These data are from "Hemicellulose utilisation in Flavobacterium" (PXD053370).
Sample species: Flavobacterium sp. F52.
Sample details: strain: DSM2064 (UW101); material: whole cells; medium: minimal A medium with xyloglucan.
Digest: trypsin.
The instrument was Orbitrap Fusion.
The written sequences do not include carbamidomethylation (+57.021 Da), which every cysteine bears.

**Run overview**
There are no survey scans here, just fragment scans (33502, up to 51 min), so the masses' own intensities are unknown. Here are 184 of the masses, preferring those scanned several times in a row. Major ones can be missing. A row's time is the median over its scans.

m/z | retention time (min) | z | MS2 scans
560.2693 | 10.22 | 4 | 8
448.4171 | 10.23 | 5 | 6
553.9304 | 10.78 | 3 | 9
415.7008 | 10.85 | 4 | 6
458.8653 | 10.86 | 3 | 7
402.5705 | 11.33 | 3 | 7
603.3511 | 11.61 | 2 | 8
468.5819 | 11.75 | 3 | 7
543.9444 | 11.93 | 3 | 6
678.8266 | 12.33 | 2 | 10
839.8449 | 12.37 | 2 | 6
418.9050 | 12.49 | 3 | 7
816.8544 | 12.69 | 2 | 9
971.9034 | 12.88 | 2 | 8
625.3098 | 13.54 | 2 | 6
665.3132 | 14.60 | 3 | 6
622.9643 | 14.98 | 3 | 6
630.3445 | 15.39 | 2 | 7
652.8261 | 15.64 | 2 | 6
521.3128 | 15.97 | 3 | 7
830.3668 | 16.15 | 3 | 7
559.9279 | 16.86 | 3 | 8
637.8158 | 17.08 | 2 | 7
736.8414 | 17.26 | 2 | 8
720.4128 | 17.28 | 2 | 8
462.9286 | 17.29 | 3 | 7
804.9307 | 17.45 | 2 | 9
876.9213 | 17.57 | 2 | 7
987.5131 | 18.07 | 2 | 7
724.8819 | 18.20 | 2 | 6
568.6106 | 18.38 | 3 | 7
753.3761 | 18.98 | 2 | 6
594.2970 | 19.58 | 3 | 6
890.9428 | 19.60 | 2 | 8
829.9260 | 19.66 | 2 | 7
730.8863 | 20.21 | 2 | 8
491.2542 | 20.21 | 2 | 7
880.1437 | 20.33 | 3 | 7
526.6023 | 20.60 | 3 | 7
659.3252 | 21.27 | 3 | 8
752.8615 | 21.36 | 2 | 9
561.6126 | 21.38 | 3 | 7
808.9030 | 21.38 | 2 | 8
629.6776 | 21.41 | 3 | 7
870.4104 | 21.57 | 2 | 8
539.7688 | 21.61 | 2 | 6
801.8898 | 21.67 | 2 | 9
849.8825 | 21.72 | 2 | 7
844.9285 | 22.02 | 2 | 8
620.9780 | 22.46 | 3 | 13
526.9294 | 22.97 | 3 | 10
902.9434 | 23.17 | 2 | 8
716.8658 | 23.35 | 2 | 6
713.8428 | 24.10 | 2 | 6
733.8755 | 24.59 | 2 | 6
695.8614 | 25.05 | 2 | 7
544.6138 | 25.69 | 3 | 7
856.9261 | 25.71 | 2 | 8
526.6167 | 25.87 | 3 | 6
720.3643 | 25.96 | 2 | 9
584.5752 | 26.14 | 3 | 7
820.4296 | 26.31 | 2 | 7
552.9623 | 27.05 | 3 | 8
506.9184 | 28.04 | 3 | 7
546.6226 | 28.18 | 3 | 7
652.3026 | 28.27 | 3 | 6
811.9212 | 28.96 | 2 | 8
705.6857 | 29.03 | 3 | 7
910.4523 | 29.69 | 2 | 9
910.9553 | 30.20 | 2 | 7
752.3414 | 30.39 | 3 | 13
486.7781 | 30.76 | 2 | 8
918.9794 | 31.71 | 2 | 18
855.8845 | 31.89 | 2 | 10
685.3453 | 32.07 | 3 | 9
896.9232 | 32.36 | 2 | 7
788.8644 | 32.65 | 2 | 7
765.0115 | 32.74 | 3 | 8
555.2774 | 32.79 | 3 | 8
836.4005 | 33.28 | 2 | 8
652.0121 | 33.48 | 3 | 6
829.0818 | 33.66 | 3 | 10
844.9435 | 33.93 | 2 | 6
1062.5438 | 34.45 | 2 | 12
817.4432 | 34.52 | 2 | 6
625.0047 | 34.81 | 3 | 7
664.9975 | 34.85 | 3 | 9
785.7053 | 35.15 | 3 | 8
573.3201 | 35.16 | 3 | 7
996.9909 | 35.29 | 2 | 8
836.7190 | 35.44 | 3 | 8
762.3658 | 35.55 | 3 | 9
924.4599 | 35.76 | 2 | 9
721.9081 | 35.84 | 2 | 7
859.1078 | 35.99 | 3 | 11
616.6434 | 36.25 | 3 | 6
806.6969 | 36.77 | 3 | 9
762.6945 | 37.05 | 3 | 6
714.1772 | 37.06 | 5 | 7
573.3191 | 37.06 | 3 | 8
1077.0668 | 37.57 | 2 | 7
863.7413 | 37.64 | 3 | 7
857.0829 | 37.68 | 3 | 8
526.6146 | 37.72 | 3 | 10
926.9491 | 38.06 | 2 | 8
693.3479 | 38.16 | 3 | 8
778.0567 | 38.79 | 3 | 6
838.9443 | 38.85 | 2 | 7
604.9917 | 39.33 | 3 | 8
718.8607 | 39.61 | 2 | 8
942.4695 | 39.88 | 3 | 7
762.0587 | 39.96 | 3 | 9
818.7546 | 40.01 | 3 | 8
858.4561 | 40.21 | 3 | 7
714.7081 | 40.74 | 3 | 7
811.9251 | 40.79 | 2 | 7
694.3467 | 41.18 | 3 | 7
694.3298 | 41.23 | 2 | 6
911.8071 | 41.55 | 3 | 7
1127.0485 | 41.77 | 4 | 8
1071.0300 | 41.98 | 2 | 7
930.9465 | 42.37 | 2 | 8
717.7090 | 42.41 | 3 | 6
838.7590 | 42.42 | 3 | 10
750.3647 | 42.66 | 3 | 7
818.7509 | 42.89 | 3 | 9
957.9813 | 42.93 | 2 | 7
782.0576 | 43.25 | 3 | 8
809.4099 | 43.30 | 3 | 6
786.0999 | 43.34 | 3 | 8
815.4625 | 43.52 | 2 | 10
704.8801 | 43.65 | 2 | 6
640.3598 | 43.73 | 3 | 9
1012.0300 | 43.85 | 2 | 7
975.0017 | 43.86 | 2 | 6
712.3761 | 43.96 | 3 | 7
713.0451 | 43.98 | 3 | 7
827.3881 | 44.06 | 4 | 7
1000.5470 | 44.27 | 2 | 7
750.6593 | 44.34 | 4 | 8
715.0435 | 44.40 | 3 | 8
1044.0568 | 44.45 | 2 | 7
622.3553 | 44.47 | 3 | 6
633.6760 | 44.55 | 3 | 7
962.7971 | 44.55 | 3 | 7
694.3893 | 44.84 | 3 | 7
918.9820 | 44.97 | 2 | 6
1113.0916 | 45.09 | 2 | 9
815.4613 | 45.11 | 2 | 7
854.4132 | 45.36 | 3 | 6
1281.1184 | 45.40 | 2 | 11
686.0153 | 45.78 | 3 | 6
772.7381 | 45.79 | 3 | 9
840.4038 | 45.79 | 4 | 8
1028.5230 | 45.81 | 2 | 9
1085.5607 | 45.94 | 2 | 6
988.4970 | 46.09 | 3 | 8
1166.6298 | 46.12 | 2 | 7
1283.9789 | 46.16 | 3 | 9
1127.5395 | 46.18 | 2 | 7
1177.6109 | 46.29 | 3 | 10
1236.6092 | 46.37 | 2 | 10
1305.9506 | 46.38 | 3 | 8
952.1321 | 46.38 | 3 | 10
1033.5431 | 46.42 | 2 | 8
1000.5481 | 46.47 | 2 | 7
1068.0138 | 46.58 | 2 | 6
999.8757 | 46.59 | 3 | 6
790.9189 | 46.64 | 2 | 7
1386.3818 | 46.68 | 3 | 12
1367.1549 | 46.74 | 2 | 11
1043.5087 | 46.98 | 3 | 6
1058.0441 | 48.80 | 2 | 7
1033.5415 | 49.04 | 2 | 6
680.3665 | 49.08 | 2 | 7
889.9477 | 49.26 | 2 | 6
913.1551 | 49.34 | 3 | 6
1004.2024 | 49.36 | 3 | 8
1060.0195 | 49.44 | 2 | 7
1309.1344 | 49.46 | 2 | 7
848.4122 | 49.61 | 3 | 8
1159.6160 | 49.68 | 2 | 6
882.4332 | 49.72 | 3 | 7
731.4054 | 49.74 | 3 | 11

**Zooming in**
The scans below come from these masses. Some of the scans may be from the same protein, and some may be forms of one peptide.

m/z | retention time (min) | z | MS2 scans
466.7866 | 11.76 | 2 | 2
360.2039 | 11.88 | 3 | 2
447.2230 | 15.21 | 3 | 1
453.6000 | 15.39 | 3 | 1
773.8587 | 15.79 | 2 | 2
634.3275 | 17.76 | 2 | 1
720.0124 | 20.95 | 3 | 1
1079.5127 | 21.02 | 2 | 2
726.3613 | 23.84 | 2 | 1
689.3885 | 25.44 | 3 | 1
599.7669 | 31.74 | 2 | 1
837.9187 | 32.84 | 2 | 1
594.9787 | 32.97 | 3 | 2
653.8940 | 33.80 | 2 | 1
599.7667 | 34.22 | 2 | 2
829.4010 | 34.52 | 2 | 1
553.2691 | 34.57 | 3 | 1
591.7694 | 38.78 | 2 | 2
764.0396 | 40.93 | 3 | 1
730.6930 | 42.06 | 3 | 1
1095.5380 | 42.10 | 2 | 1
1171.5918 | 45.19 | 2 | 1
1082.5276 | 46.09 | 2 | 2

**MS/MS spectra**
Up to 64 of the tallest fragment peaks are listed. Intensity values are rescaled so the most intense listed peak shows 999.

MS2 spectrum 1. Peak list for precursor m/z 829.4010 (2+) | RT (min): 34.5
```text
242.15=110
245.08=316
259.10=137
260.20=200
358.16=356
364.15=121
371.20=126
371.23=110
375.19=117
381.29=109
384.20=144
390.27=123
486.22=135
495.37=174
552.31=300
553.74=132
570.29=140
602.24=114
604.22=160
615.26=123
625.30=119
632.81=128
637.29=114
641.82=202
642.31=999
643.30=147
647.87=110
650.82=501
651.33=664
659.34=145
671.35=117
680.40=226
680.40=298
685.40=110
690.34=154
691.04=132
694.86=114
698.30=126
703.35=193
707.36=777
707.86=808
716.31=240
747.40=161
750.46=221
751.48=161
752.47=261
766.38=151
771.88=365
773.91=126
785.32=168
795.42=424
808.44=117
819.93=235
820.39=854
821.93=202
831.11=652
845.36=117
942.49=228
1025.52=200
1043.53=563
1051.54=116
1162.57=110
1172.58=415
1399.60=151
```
Ions assigned: 642.31: y10-NH3^2; 820.39: precursor-H2O^2; 707.86: y11^2 M+1; 707.36: y11^2; 651.33: y10^2 M+1; 1043.53: y8; 650.82: y10^2; 795.42: y6; 1172.58: y9; 771.88: y12^2; 358.16: b3; 245.08: b2; 552.31: y4; 716.31: b6; 942.49: y7; 680.40: y5; 641.82: y10-H2O^2; 260.20: y2; 1025.52: y8-H2O; 486.22: b4; 553.74: b9^2; 698.30: b6-H2O; 615.26: b5; 364.15: TFD internal; 845.36: b7-H2O; 242.15: LQ internal; 371.23: y3-H2O
Leading candidate: DELQETFDKYELK
Match probability: 0.99

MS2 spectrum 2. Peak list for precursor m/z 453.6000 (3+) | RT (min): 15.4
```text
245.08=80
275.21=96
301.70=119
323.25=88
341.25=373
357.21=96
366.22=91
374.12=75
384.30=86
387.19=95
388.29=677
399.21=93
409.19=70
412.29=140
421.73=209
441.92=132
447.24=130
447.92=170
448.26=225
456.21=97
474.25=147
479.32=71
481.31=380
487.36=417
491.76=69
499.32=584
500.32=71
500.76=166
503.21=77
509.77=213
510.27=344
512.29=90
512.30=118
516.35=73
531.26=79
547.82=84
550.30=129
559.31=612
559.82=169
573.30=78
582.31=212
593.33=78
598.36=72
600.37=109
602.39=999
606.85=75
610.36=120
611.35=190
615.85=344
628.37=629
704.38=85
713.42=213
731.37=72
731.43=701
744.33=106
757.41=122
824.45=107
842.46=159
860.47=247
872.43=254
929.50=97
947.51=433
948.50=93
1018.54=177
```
Ions assigned: 602.39: y5; 731.43: y6; 388.29: y3; 628.37: b6; 559.31: y10^2; 499.32: b5; 947.51: y8; 487.36: y4; 481.31: b5-H2O; 341.25: b3; 615.85: y11^2; 872.43: b8; 860.47: y7; 448.26: precursor-NH3^3 M+1; 509.77: y9^2; 713.42: y6-H2O; 421.73: y7-H2O^2; 1018.54: y9; 447.92: precursor-NH3^3; 842.46: y7-H2O; 474.25: y8^2; 412.29: b4; 550.30: y10-H2O^2; 757.41: b7; 610.36: b6-H2O; 301.70: y5^2; 600.37: a6; 929.50: y8-H2O; 275.21: y2; 357.21: y6-H2O^2; 366.22: y6^2; 384.30: a4; 245.08: ED internal; 374.12: EED internal; 606.85: b11^2
Leading candidate: KLVASEEDVIKK
Match probability: 0.99

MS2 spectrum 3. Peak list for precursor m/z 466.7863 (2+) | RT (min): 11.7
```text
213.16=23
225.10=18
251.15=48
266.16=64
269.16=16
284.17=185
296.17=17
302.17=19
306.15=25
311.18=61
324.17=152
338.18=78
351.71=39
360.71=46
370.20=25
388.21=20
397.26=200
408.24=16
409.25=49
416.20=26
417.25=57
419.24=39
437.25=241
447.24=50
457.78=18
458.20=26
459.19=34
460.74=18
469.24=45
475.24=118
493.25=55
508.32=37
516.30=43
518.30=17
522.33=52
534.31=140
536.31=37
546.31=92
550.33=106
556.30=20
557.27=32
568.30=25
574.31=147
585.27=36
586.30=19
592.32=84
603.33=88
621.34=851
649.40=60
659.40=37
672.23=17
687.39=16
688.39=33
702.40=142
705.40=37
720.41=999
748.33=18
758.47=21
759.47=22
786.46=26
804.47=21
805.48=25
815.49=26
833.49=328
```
Ions assigned: 720.41: y6; 621.34: y5; 833.49: y7; 437.25: LVSH internal; 397.26: y3; 284.17: y2; 324.17: VSH internal; 702.40: y6-H2O; 534.31: y4; 475.24: SHLH internal; 603.33: y5-H2O; 338.18: SHL internal; 266.16: y2-H2O; 311.18: y5^2; 649.40: b6; 417.25: y7^2; 251.15: HL internal; 360.71: y6^2; 516.30: y4-H2O; 351.71: y6-H2O^2; 508.32: a5; 536.31: b5; 815.49: y7-H2O; 786.46: b7; 306.15: VSH-H2O internal; 213.16: b2; 758.47: a7; 388.21: HLH internal; 302.17: y5-H2O^2; 457.78: precursor-H2O^2; 225.10: SH internal; 518.30: b5-H2O; 408.24: y7-H2O^2
Leading candidate: VLVSHLHK
Match probability: 0.99

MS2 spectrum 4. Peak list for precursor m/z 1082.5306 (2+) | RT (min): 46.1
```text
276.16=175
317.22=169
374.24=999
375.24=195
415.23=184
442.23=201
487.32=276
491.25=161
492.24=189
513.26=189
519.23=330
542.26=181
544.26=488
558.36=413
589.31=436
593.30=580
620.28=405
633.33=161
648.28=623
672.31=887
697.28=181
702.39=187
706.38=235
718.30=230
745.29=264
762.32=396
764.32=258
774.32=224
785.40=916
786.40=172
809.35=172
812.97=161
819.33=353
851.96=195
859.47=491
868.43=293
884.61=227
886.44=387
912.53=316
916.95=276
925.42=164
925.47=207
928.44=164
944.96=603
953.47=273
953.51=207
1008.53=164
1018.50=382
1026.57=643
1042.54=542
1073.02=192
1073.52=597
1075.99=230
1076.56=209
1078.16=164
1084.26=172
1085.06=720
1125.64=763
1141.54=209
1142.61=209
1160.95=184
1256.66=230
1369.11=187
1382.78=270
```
Ions assigned: 374.24: y4; 648.28: b6; 944.96: y17^2; 1073.52: precursor-H2O^2; 859.47: y8; 558.36: y6; 620.28: a6; 762.32: b7; 1018.50: y18^2; 819.33: b8; 519.23: b5; 487.32: y5; 745.29: b7-NH3; 317.22: y3
Leading candidate: AGFGWENGPFEIWDAIGVAK
Match probability: 0.99

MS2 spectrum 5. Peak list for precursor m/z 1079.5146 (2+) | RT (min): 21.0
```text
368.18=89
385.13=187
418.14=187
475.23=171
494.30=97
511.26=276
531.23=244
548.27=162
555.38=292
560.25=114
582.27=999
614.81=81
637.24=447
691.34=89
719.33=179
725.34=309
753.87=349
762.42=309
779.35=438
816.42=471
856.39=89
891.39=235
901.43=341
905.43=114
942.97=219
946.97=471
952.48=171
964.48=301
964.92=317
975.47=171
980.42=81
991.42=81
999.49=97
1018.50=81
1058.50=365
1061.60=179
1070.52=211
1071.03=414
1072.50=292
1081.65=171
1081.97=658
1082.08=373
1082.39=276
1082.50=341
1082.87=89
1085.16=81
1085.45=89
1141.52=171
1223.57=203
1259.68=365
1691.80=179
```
Ions assigned: 582.27: b5; 1071.03: precursor-H2O^2 M+1; 964.48: y16^2; 1070.52: precursor-H2O^2; 719.33: b6; 1691.80: y14; 1141.52: b10; 999.49: y8-H2O; 368.18: b3; 691.34: a6; 856.39: b7
Leading candidate: MVHVDHHLGDQQEVMLNR
Match probability: 0.90

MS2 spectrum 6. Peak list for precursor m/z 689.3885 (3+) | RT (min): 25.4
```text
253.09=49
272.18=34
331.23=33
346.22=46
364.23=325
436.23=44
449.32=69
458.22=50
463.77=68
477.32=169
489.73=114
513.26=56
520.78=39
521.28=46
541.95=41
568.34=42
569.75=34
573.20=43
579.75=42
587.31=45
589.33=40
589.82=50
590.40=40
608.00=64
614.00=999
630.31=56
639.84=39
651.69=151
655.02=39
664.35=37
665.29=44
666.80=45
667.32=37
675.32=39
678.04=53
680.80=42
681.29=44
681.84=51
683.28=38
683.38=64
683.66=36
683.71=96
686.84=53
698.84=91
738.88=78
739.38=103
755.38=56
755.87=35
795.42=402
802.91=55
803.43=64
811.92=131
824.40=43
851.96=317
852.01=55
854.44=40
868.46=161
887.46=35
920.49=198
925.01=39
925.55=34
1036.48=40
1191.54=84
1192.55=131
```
Ions assigned: 614.00: y17^3; 795.42: y15^2; 364.23: b3; 851.96: y16^2; 920.49: y17^2; 477.32: b4; 868.46: b16^2; 651.69: y18^3; 811.92: b15^2; 739.38: y14^2 M+1; 683.71: precursor-NH3^3; 738.88: y14^2; 449.32: a4; 683.38: precursor-H2O^3; 802.91: b15-H2O^2; 253.09: HD internal; 346.22: b3-H2O; 521.28: y10^2 M+1; 589.33: y11^2; 590.40: b5; 639.84: b11^2; 520.78: y10^2; 925.01: b17^2; 925.55: y9; 331.23: y3
Leading candidate: LLHIINNAHDHVSSALIAK
Match probability: 0.99

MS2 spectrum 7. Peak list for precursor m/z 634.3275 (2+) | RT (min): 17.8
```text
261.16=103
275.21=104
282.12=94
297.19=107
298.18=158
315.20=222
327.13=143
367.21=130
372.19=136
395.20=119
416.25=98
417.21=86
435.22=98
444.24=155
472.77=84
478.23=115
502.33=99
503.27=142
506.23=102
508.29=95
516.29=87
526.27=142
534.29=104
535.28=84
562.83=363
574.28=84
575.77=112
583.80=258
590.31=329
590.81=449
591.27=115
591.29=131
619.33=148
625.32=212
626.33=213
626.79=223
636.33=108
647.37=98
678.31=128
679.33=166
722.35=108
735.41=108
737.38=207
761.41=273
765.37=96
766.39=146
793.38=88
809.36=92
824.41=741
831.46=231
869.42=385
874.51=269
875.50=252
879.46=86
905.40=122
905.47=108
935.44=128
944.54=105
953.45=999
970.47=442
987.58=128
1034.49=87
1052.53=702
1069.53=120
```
Ions assigned: 953.45: y8; 824.41: y7; 1052.53: y9; 590.81: y10^2; 590.31: y5; 315.20: b3; 625.32: precursor-H2O^2; 737.38: y6; 298.18: b3-NH3; 444.24: b4; 503.27: y4; 372.19: y3-H2O; 935.44: y8-H2O; 297.19: b3-H2O; 261.16: y2; 416.25: a4; 765.37: b7
Leading candidate: SKVESFSIENK
Match probability: 0.99

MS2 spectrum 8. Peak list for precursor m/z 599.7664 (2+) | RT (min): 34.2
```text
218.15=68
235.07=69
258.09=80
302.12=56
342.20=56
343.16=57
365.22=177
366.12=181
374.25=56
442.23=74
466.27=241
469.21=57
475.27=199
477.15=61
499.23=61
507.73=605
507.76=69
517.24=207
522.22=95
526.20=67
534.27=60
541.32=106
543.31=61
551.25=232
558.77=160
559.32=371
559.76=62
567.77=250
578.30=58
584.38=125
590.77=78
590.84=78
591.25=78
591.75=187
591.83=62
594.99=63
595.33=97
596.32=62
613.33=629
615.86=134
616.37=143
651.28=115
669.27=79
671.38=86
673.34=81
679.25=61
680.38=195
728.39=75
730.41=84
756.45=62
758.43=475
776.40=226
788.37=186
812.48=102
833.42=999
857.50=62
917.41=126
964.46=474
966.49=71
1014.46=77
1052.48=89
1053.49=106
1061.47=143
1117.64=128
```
Ions assigned: 833.42: y7; 613.33: y5; 964.46: y8; 567.77: precursor-CH4SO^2; 466.27: y4; 776.40: y6; 517.24: y9-H2O^2; 366.12: b3; 365.22: y3; 595.33: y5-H2O; 669.27: b6-CH4SO; 590.77: precursor-H2O^2; 591.25: precursor-NH3^2; 235.07: b2; 218.15: y2; 596.32: y5-NH3; 469.21: GYFT internal
Leading candidate: M[+15.9949]SMGYFTFAK
Match probability: 0.98

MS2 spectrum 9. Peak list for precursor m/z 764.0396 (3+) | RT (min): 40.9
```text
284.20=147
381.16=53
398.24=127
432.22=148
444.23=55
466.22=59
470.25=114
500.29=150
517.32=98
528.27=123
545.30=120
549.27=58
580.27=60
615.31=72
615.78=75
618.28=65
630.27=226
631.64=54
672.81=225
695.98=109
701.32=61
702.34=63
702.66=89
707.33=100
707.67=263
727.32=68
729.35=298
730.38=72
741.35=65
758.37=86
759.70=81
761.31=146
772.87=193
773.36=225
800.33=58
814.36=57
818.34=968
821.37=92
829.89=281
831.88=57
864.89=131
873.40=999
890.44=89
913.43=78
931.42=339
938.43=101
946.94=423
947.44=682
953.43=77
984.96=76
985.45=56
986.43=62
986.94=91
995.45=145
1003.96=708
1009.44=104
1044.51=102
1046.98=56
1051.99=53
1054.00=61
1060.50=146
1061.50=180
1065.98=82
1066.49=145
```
Ions assigned: 873.40: y16^2; 818.34: y7; 1003.96: y18^2; 947.44: y17^2 M+1; 946.94: y17^2; 931.42: y8; 729.35: y13^2; 829.89: y15^2; 630.27: y5; 672.81: y12^2; 772.87: y14^2; 284.20: b3; 761.31: y6; 1060.50: y19^2; 995.45: y18-NH3^2; 864.89: y16-NH3^2; 398.24: b4; 528.27: b5-NH3; 545.30: b5; 470.25: y4; 1044.51: y9; 938.43: y17-NH3^2; 707.33: y19^3; 517.32: a5; 821.37: y15-NH3^2; 758.37: precursor-NH3^3; 615.78: y11^2; 615.31: b6-NH3; 580.27: y10^2; 466.22: y8^2; 800.33: y7-H2O; 381.16: y6^2; 1051.99: y19-NH3^2
Leading candidate: GIINFSNSINADIIGMCTHGR
Match probability: 0.99

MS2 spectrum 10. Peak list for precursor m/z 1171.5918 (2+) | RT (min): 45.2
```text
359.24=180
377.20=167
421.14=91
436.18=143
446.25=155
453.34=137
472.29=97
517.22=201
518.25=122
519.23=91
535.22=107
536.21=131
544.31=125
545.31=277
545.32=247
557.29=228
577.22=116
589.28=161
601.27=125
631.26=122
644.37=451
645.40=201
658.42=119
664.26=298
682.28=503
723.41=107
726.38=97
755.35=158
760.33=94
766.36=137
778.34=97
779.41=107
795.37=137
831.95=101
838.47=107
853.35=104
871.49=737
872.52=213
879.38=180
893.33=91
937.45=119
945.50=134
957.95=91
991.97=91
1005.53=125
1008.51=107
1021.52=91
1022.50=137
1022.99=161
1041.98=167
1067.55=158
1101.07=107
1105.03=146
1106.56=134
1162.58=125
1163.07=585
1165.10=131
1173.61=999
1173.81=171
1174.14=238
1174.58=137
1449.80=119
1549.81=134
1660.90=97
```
Ions assigned: 871.49: y8; 1163.07: precursor-NH3^2; 682.28: b6; 644.37: y6; 545.31: y5; 359.24: y3; 879.38: b8-NH3; 795.37: b7; 1162.58: precursor-H2O^2; 535.22: b5; 778.34: b7-NH3; 1660.90: y15
Leading candidate: TFDGNFLTNYANINIVDALAR
Match probability: 0.90

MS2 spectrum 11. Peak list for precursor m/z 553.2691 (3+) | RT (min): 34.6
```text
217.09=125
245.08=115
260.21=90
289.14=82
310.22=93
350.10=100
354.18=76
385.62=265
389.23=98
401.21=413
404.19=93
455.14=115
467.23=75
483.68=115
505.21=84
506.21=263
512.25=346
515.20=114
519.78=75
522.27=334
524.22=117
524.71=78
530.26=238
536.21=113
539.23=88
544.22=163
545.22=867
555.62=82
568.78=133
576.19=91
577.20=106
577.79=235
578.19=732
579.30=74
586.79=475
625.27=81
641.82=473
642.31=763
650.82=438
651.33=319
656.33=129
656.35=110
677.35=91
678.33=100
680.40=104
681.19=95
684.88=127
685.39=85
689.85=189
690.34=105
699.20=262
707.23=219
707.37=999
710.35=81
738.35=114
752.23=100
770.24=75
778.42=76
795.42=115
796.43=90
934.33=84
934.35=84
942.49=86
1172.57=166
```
Same neutral mass as scan 1, in a different charge state and at about the same time. Shared peaks include scan 1's b2, y5, y6, y7, y9, y10^2 and y11^2.
Ions assigned: 707.37: y11^2; 642.31: y10-NH3^2; 586.79: y9^2; 641.82: y10-H2O^2; 650.82: y10^2; 522.27: y8^2; 577.79: y9-H2O^2; 1172.57: y9; 217.09: a2; 795.42: y6; 245.08: b2; 680.40: y5; 389.23: y3; 942.49: y7
Leading candidate: DELQETFDKYELK
Match probability: 0.99

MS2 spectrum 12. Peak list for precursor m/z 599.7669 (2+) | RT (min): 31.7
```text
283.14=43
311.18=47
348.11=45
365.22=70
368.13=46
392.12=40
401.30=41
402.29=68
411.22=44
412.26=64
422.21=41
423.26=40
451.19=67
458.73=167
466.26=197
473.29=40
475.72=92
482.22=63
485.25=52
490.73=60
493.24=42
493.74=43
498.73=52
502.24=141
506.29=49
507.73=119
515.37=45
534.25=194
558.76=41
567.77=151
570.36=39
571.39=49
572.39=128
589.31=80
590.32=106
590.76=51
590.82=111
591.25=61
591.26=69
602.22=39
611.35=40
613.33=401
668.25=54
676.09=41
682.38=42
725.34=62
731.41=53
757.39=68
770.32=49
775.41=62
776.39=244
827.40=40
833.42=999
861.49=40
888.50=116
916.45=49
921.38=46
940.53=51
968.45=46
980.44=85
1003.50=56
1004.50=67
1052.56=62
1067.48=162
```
The same precursor as scan 8, but 2 min earlier. A modification may sit on another residue here, which would move the fragments between the two sites. The peaks in common include scan 8's y3, y4, y5, y6 and y7.
Ions assigned: 833.42: y7; 613.33: y5; 776.39: y6; 466.26: y4; 534.25: y9^2; 458.73: y8-CH4SO^2; 1067.48: y9; 567.77: precursor-CH4SO^2; 502.24: y9-CH4SO^2; 980.44: y8; 365.22: y3; 591.26: precursor-H2O^2 M+1; 591.25: precursor-NH3^2; 490.73: y8^2; 590.76: precursor-H2O^2; 916.45: y8-CH4SO; 770.32: b7-CH4SO; 368.13: M[+15.9949]GY internal; 348.11: b3-H2O
Leading candidate: MSM[+15.9949]GYFTFAK
Match probability: 0.99

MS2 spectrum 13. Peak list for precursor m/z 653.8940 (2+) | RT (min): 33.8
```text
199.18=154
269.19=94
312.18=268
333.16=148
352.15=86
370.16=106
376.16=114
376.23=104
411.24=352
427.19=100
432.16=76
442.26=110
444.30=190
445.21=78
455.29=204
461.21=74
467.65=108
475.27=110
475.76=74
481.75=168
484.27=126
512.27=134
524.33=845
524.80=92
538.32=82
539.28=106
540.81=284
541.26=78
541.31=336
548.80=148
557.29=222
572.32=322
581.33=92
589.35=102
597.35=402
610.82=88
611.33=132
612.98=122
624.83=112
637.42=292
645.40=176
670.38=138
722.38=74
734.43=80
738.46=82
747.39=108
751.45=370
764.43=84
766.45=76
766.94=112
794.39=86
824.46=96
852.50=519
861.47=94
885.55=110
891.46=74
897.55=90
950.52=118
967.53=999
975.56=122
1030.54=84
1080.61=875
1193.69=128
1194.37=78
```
Ions assigned: 967.53: y8; 1080.61: y9; 524.33: y4; 852.50: y7; 597.35: y10^2; 751.45: y6; 411.24: y3; 541.31: y9^2 M+1; 637.42: y5; 540.81: y9^2; 312.18: y2; 455.29: b4; 199.18: a2; 670.38: b6; 1193.69: y10; 484.27: y8^2; 442.26: TNII internal; 475.27: y8-H2O^2; 376.23: y6^2; 538.32: b5-H2O; 734.43: y6-NH3; 475.76: y8-NH3^2
Leading candidate: ILLDTNIIVHR
Match probability: 0.99

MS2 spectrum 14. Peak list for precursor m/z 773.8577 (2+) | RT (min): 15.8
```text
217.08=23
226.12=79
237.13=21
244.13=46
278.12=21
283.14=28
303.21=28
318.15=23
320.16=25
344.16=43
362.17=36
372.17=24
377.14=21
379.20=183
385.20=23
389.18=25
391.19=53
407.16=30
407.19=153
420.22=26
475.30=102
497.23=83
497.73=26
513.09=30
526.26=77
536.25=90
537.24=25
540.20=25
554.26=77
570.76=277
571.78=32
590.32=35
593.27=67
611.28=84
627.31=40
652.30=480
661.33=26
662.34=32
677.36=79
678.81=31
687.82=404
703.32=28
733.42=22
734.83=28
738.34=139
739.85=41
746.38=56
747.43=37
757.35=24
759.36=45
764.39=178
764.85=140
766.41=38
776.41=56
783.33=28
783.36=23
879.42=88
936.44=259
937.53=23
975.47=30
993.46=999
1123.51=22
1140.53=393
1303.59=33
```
Ions assigned: 993.46: y10; 652.30: y12^2; 687.82: y13^2; 1140.53: y11; 570.76: y11^2; 936.44: y9; 379.20: a4; 764.39: y7; 407.19: b4; 764.85: precursor-H2O^2; 738.34: y14^2; 475.30: y4; 536.25: b5-H2O; 879.42: y8; 611.28: b6; 497.23: y10^2; 226.12: b3-H2O; 677.36: y6; 526.26: a5; 554.26: b5; 593.27: b6-H2O; 746.38: y7-H2O; 244.13: b3; 590.32: y5; 1303.59: y12; 678.81: y13-H2O^2; 303.21: y2; 783.33: b8; 389.18: b4-H2O; 1123.51: y11-NH3; 377.14: FGGD internal
Leading candidate: ATAYFGGDSSDATKR
Match probability: 0.99

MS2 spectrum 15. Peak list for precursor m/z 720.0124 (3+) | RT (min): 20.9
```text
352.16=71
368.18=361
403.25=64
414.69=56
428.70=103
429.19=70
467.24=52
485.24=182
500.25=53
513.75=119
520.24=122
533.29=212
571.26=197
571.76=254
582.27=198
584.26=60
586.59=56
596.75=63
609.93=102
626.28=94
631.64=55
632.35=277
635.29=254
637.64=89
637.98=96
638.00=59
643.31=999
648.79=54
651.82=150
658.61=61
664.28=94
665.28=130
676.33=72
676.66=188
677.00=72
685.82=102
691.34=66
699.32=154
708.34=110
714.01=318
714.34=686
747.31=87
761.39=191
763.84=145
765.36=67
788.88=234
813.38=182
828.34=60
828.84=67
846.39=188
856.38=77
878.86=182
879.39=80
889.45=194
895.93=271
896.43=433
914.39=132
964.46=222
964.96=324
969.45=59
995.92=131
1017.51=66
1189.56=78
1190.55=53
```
Same neutral mass as scan 5, at another charge and at about the same time. Shared peaks include scan 5's b3, b5, b7 and y16^2.
Ions assigned: 643.31: y11-NH3^2; 714.34: precursor-NH3^3; 896.43: y15^2 M+1; 368.18: b3; 964.96: y16^2 M+1; 714.01: precursor-H2O^3; 632.35: y5; 895.93: y15^2; 571.76: b10^2 M+1; 635.29: b11^2; 788.88: y13^2; 964.46: y16^2; 533.29: y4; 582.27: b5; 571.26: b10^2; 889.45: y7; 761.39: y6; 846.39: y14^2; 485.24: b8^2; 813.38: b14^2; 699.32: b12^2; 651.82: y11^2; 763.84: b13^2; 513.75: b9^2; 428.70: b7^2; 1189.56: y10; 856.38: b7; 676.33: y17^3; 352.16: HVD internal; 1017.51: y8; 500.25: y8-H2O^2; 467.24: b4
Leading candidate: MVHVDHHLGDQQEVMLNR
Match probability: 0.99

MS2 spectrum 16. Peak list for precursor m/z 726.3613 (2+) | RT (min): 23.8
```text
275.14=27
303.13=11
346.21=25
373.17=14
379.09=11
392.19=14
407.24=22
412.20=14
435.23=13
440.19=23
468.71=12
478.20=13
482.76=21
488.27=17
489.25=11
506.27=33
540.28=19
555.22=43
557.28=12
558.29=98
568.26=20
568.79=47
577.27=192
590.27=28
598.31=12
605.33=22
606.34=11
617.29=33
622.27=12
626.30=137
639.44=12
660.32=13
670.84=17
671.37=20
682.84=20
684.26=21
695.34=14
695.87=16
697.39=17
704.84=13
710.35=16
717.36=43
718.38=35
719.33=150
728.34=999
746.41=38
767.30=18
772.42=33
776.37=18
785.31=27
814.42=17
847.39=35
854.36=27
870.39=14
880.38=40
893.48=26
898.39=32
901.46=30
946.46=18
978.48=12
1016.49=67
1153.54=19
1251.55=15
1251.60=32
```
Ions assigned: 568.79: y10-H2O^2; 717.36: precursor-H2O^2; 847.39: y7; 506.27: b5; 590.27: y5; 346.21: y3; 407.24: a4; 605.33: b6; 946.46: y8; 776.37: y6; 435.23: b4; 489.25: b9^2
Leading candidate: [+26.0157]-LGTHAVAWDEAQK
Match probability: 0.35

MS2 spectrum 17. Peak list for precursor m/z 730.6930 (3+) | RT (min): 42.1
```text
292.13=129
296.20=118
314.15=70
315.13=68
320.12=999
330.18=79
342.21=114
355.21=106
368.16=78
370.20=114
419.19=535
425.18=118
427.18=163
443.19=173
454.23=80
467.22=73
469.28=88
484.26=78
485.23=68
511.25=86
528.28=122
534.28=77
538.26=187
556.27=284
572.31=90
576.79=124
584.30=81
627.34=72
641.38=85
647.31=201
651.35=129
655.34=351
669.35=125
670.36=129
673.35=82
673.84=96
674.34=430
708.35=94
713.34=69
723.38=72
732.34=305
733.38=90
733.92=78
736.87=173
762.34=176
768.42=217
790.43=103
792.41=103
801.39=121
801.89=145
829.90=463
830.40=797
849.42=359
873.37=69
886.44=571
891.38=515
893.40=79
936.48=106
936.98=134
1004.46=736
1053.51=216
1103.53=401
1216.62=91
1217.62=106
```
Ions assigned: 320.12: b3; 830.40: y16^2 M+1; 1004.46: y8; 886.44: y17^2; 419.19: b4; 891.38: y7; 829.90: y16^2; 1103.53: y9; 647.31: y5; 762.34: y6; 736.87: y14^2; 801.89: y15^2 M+1; 292.13: a3; 801.39: y15^2; 355.21: y3; 1217.62: y10 M+1; 708.35: y13^2; 1216.62: y10; 673.35: y19^3; 467.22: y4-NH3; 873.37: y7-H2O
Leading candidate: DGFVLGEGAGALVLEDYEHAK
Match probability: 0.99

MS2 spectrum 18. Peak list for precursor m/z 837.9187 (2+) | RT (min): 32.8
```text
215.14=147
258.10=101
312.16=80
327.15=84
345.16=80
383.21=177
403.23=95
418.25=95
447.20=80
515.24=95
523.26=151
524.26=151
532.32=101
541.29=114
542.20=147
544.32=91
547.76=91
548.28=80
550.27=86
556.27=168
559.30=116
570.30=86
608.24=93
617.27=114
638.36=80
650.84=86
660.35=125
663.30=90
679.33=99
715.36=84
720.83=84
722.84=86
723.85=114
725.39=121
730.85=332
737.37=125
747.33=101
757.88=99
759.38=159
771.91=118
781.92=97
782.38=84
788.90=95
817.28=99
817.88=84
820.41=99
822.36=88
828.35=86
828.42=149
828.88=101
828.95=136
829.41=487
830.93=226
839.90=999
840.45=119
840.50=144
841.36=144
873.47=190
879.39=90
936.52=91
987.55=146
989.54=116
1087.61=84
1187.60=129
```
Ions assigned: 829.41: precursor-NH3^2; 730.85: y14^2; 873.47: y9; 383.21: b3-H2O; 215.14: b2; 1187.60: y12; 660.35: y6; 559.30: b5; 550.27: y11-NH3^2; 327.15: WSA-H2O internal; 345.16: WSA internal
Leading candidate: LTWSAQDGGVLAEEAK
Match probability: 0.90

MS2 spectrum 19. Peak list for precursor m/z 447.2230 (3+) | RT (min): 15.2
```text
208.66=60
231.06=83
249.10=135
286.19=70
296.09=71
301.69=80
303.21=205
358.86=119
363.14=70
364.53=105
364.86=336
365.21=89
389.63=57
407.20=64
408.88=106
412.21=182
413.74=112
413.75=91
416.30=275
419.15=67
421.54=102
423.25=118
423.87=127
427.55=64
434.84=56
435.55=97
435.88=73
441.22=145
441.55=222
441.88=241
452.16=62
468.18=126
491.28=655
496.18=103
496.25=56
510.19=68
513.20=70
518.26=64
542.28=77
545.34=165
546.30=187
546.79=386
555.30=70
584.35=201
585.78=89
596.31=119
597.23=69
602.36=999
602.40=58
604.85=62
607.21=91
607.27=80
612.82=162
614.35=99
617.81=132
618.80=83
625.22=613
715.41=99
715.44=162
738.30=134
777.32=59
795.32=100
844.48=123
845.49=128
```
Ions assigned: 602.36: y5; 491.28: y8^2; 625.22: b5; 546.79: y9-NH3^2; 416.30: y3; 441.88: precursor-NH3^3 M+1; 441.55: precursor-NH3^3; 303.21: y2; 584.35: y5-H2O; 546.30: y9-H2O^2; 545.34: y4; 612.82: y10^2; 715.44: y6; 441.22: precursor-H2O^3; 738.30: b6; 845.49: y7 M+1; 468.18: a4; 844.48: y7; 413.74: y7-H2O^2; 408.88: y10^3; 496.18: b4; 795.32: b7; 607.21: b5-H2O; 231.06: b2; 301.69: y5^2; 286.19: y2-NH3; 555.30: y9^2; 597.23: a5; 510.19: DQHE internal; 208.66: y3^2; 777.32: b7-H2O
Leading candidate: DDQHELGELKR
Match probability: 0.99

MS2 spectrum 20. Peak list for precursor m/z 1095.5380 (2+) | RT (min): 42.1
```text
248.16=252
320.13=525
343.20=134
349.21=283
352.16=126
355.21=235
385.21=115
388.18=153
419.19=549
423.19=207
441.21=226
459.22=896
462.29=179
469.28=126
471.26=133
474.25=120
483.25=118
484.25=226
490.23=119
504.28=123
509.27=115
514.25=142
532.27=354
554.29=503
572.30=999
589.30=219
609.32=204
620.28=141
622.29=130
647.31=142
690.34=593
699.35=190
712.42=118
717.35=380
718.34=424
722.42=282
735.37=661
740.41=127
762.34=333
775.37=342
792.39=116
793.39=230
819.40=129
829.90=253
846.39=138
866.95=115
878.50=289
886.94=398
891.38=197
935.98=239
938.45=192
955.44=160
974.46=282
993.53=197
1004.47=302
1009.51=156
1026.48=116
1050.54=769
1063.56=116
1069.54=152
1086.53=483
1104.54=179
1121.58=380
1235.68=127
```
The same neutral mass as scan 17, in a different charge state and at about the same time. Recurring here: that scan's b3, b4, y3, y5, y6, y7, y8 and y16^2.
Ions assigned: 690.34: a7; 419.19: b4; 320.13: b3; 1086.53: precursor-H2O^2; 718.34: b7; 532.27: b5; 775.37: b8; 762.34: y6; 1004.47: y8; 974.46: b11; 829.90: y16^2; 935.98: y18^2; 355.21: y3; 484.25: y4; 589.30: b6; 891.38: y7; 699.35: y13-H2O^2; 1009.51: y19^2; 1069.54: b12-H2O; 647.31: y5; 846.39: b9; 504.28: a5; 792.39: y15-H2O^2
Leading candidate: DGFVLGEGAGALVLEDYEHAK
Match probability: 0.99

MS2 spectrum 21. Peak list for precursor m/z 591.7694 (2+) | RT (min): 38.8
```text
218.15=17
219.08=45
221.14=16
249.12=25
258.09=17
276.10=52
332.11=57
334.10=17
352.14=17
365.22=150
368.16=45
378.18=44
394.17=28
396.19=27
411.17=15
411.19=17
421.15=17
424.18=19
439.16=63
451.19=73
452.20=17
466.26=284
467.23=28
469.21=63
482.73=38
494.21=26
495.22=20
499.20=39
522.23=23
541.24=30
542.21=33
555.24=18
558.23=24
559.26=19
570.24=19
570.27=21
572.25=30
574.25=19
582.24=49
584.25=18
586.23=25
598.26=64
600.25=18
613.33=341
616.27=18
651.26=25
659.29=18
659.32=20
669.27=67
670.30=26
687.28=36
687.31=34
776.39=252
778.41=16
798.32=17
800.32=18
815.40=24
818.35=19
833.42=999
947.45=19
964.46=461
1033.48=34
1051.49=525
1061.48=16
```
Relative to scan 8, the neutral mass is about 15.99 Da lighter. Shared peaks include that scan's y2, y3, y4, y5, y6, y7 and y8. Moved by the same mass: scan 8's b2 to 219.08.
Ions assigned: 833.42: y7; 1051.49: y9; 964.46: y8; 613.33: y5; 466.26: y4; 776.39: y6; 365.22: y3; 439.16: SMGY internal; 469.21: GYFT internal; 332.11: b3-H2O; 276.10: SMG internal; 219.08: b2; 368.16: GYF internal; 378.18: FTF-H2O internal; 499.20: MGYF internal; 482.73: y8^2; 1033.48: y9-H2O; 467.23: FTFA internal; 396.19: FTF internal; 249.12: FT internal; 815.40: y7-H2O; 559.26: YFTF internal; 218.15: y2; 258.09: SMG-H2O internal
Leading candidate: MSMGYFTFAK
Match probability: 0.99

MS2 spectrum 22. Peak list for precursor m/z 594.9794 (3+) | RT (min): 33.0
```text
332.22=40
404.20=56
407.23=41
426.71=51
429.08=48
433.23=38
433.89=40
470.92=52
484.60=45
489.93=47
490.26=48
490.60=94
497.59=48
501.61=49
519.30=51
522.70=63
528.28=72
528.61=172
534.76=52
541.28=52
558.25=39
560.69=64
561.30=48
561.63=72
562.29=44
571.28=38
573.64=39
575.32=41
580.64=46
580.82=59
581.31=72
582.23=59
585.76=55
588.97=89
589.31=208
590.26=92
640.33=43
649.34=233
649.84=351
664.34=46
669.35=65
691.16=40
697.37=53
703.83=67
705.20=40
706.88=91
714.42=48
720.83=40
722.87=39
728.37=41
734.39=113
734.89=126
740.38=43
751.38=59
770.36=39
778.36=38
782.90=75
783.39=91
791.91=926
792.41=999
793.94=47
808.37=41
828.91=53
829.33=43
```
Ions assigned: 792.41: y13^2 M+1; 791.91: y13^2; 649.84: y10^2 M+1; 649.34: y10^2; 589.31: precursor-NH3^3; 734.89: y12^2 M+1; 734.39: y12^2; 783.39: y13-NH3^2; 588.97: precursor-H2O^3; 782.90: y13-H2O^2; 528.28: y13^3; 561.63: y14^3 M+1; 669.35: b12^2; 580.82: y9^2; 751.38: b7; 697.37: y11-NH3^2; 561.30: y14^3; 640.33: y10-H2O^2
Leading candidate: TVDGIHQILTQMDRR
Match probability: 0.90

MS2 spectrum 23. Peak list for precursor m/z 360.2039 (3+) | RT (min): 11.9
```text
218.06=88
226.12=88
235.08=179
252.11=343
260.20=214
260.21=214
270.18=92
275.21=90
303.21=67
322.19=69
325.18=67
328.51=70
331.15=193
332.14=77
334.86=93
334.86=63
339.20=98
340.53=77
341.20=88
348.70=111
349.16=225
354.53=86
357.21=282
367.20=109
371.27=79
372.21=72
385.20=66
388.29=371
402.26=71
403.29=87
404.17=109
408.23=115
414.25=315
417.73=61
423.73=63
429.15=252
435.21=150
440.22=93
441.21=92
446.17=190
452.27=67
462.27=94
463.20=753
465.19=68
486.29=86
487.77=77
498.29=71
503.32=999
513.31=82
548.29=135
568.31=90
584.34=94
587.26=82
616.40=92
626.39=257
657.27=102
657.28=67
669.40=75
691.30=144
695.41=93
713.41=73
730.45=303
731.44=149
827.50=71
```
Ions assigned: 503.32: y4; 463.20: b4; 388.29: y3; 252.11: b2; 414.25: y7^2; 730.45: y6; 357.21: y6-NH3^2; 349.16: b3; 331.15: b3-H2O; 446.17: b4-NH3; 235.08: b2-NH3; 435.21: a4; 691.30: b6; 440.22: PNID internal; 616.40: y5; 568.31: PNIDK internal; 354.53: precursor-NH3^3; 486.29: y4-NH3; 371.27: y3-NH3; 332.14: b3-NH3; 713.41: y6-NH3; 827.50: y7; 322.19: y8^3; 325.18: PNI internal
Leading candidate: NHPNIDKLK
Match probability: 0.99

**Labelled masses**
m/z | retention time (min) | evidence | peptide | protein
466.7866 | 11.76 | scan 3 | VLVSHLHK | Metallo-beta-lactamase superfamily protein (A0AAC9CZ69)
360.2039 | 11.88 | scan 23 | NHPNIDKLK | DUF3108 domain containing protein (A0A444W0M7)
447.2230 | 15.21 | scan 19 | DDQHELGELKR | -
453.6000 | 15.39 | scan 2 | KLVASEEDVIKK | -
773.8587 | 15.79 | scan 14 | ATAYFGGDSSDATKR | -
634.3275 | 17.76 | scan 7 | SKVESFSIENK | -
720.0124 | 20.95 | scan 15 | MVHVDHHLGDQQEVMLNR | -
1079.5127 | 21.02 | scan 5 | MVHVDHHLGDQQEVMLNR | -
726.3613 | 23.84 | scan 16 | [+26.0157]-LGTHAVAWDEAQK (only a guess) | -
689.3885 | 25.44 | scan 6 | LLHIINNAHDHVSSALIAK | -
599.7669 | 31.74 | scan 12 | MSM[+15.9949]GYFTFAK | -
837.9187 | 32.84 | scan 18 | LTWSAQDGGVLAEEAK | -
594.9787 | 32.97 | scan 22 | TVDGIHQILTQMDRR | -
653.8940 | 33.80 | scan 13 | ILLDTNIIVHR | -
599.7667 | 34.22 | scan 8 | M[+15.9949]SMGYFTFAK | -
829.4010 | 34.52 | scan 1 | DELQETFDKYELK | -
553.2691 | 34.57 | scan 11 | DELQETFDKYELK | -
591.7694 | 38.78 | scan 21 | MSMGYFTFAK | -
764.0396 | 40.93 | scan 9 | GIINFSNSINADIIGMCTHGR | -
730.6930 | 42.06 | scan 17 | DGFVLGEGAGALVLEDYEHAK | 3-oxoacyl-[acyl-carrier-protein] synthase 2 (A0A444W2Q0)
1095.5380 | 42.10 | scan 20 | DGFVLGEGAGALVLEDYEHAK | 3-oxoacyl-[acyl-carrier-protein] synthase 2 (A0A444W2Q0)
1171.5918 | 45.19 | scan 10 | TFDGNFLTNYANINIVDALAR | -
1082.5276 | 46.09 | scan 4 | AGFGWENGPFEIWDAIGVAK | -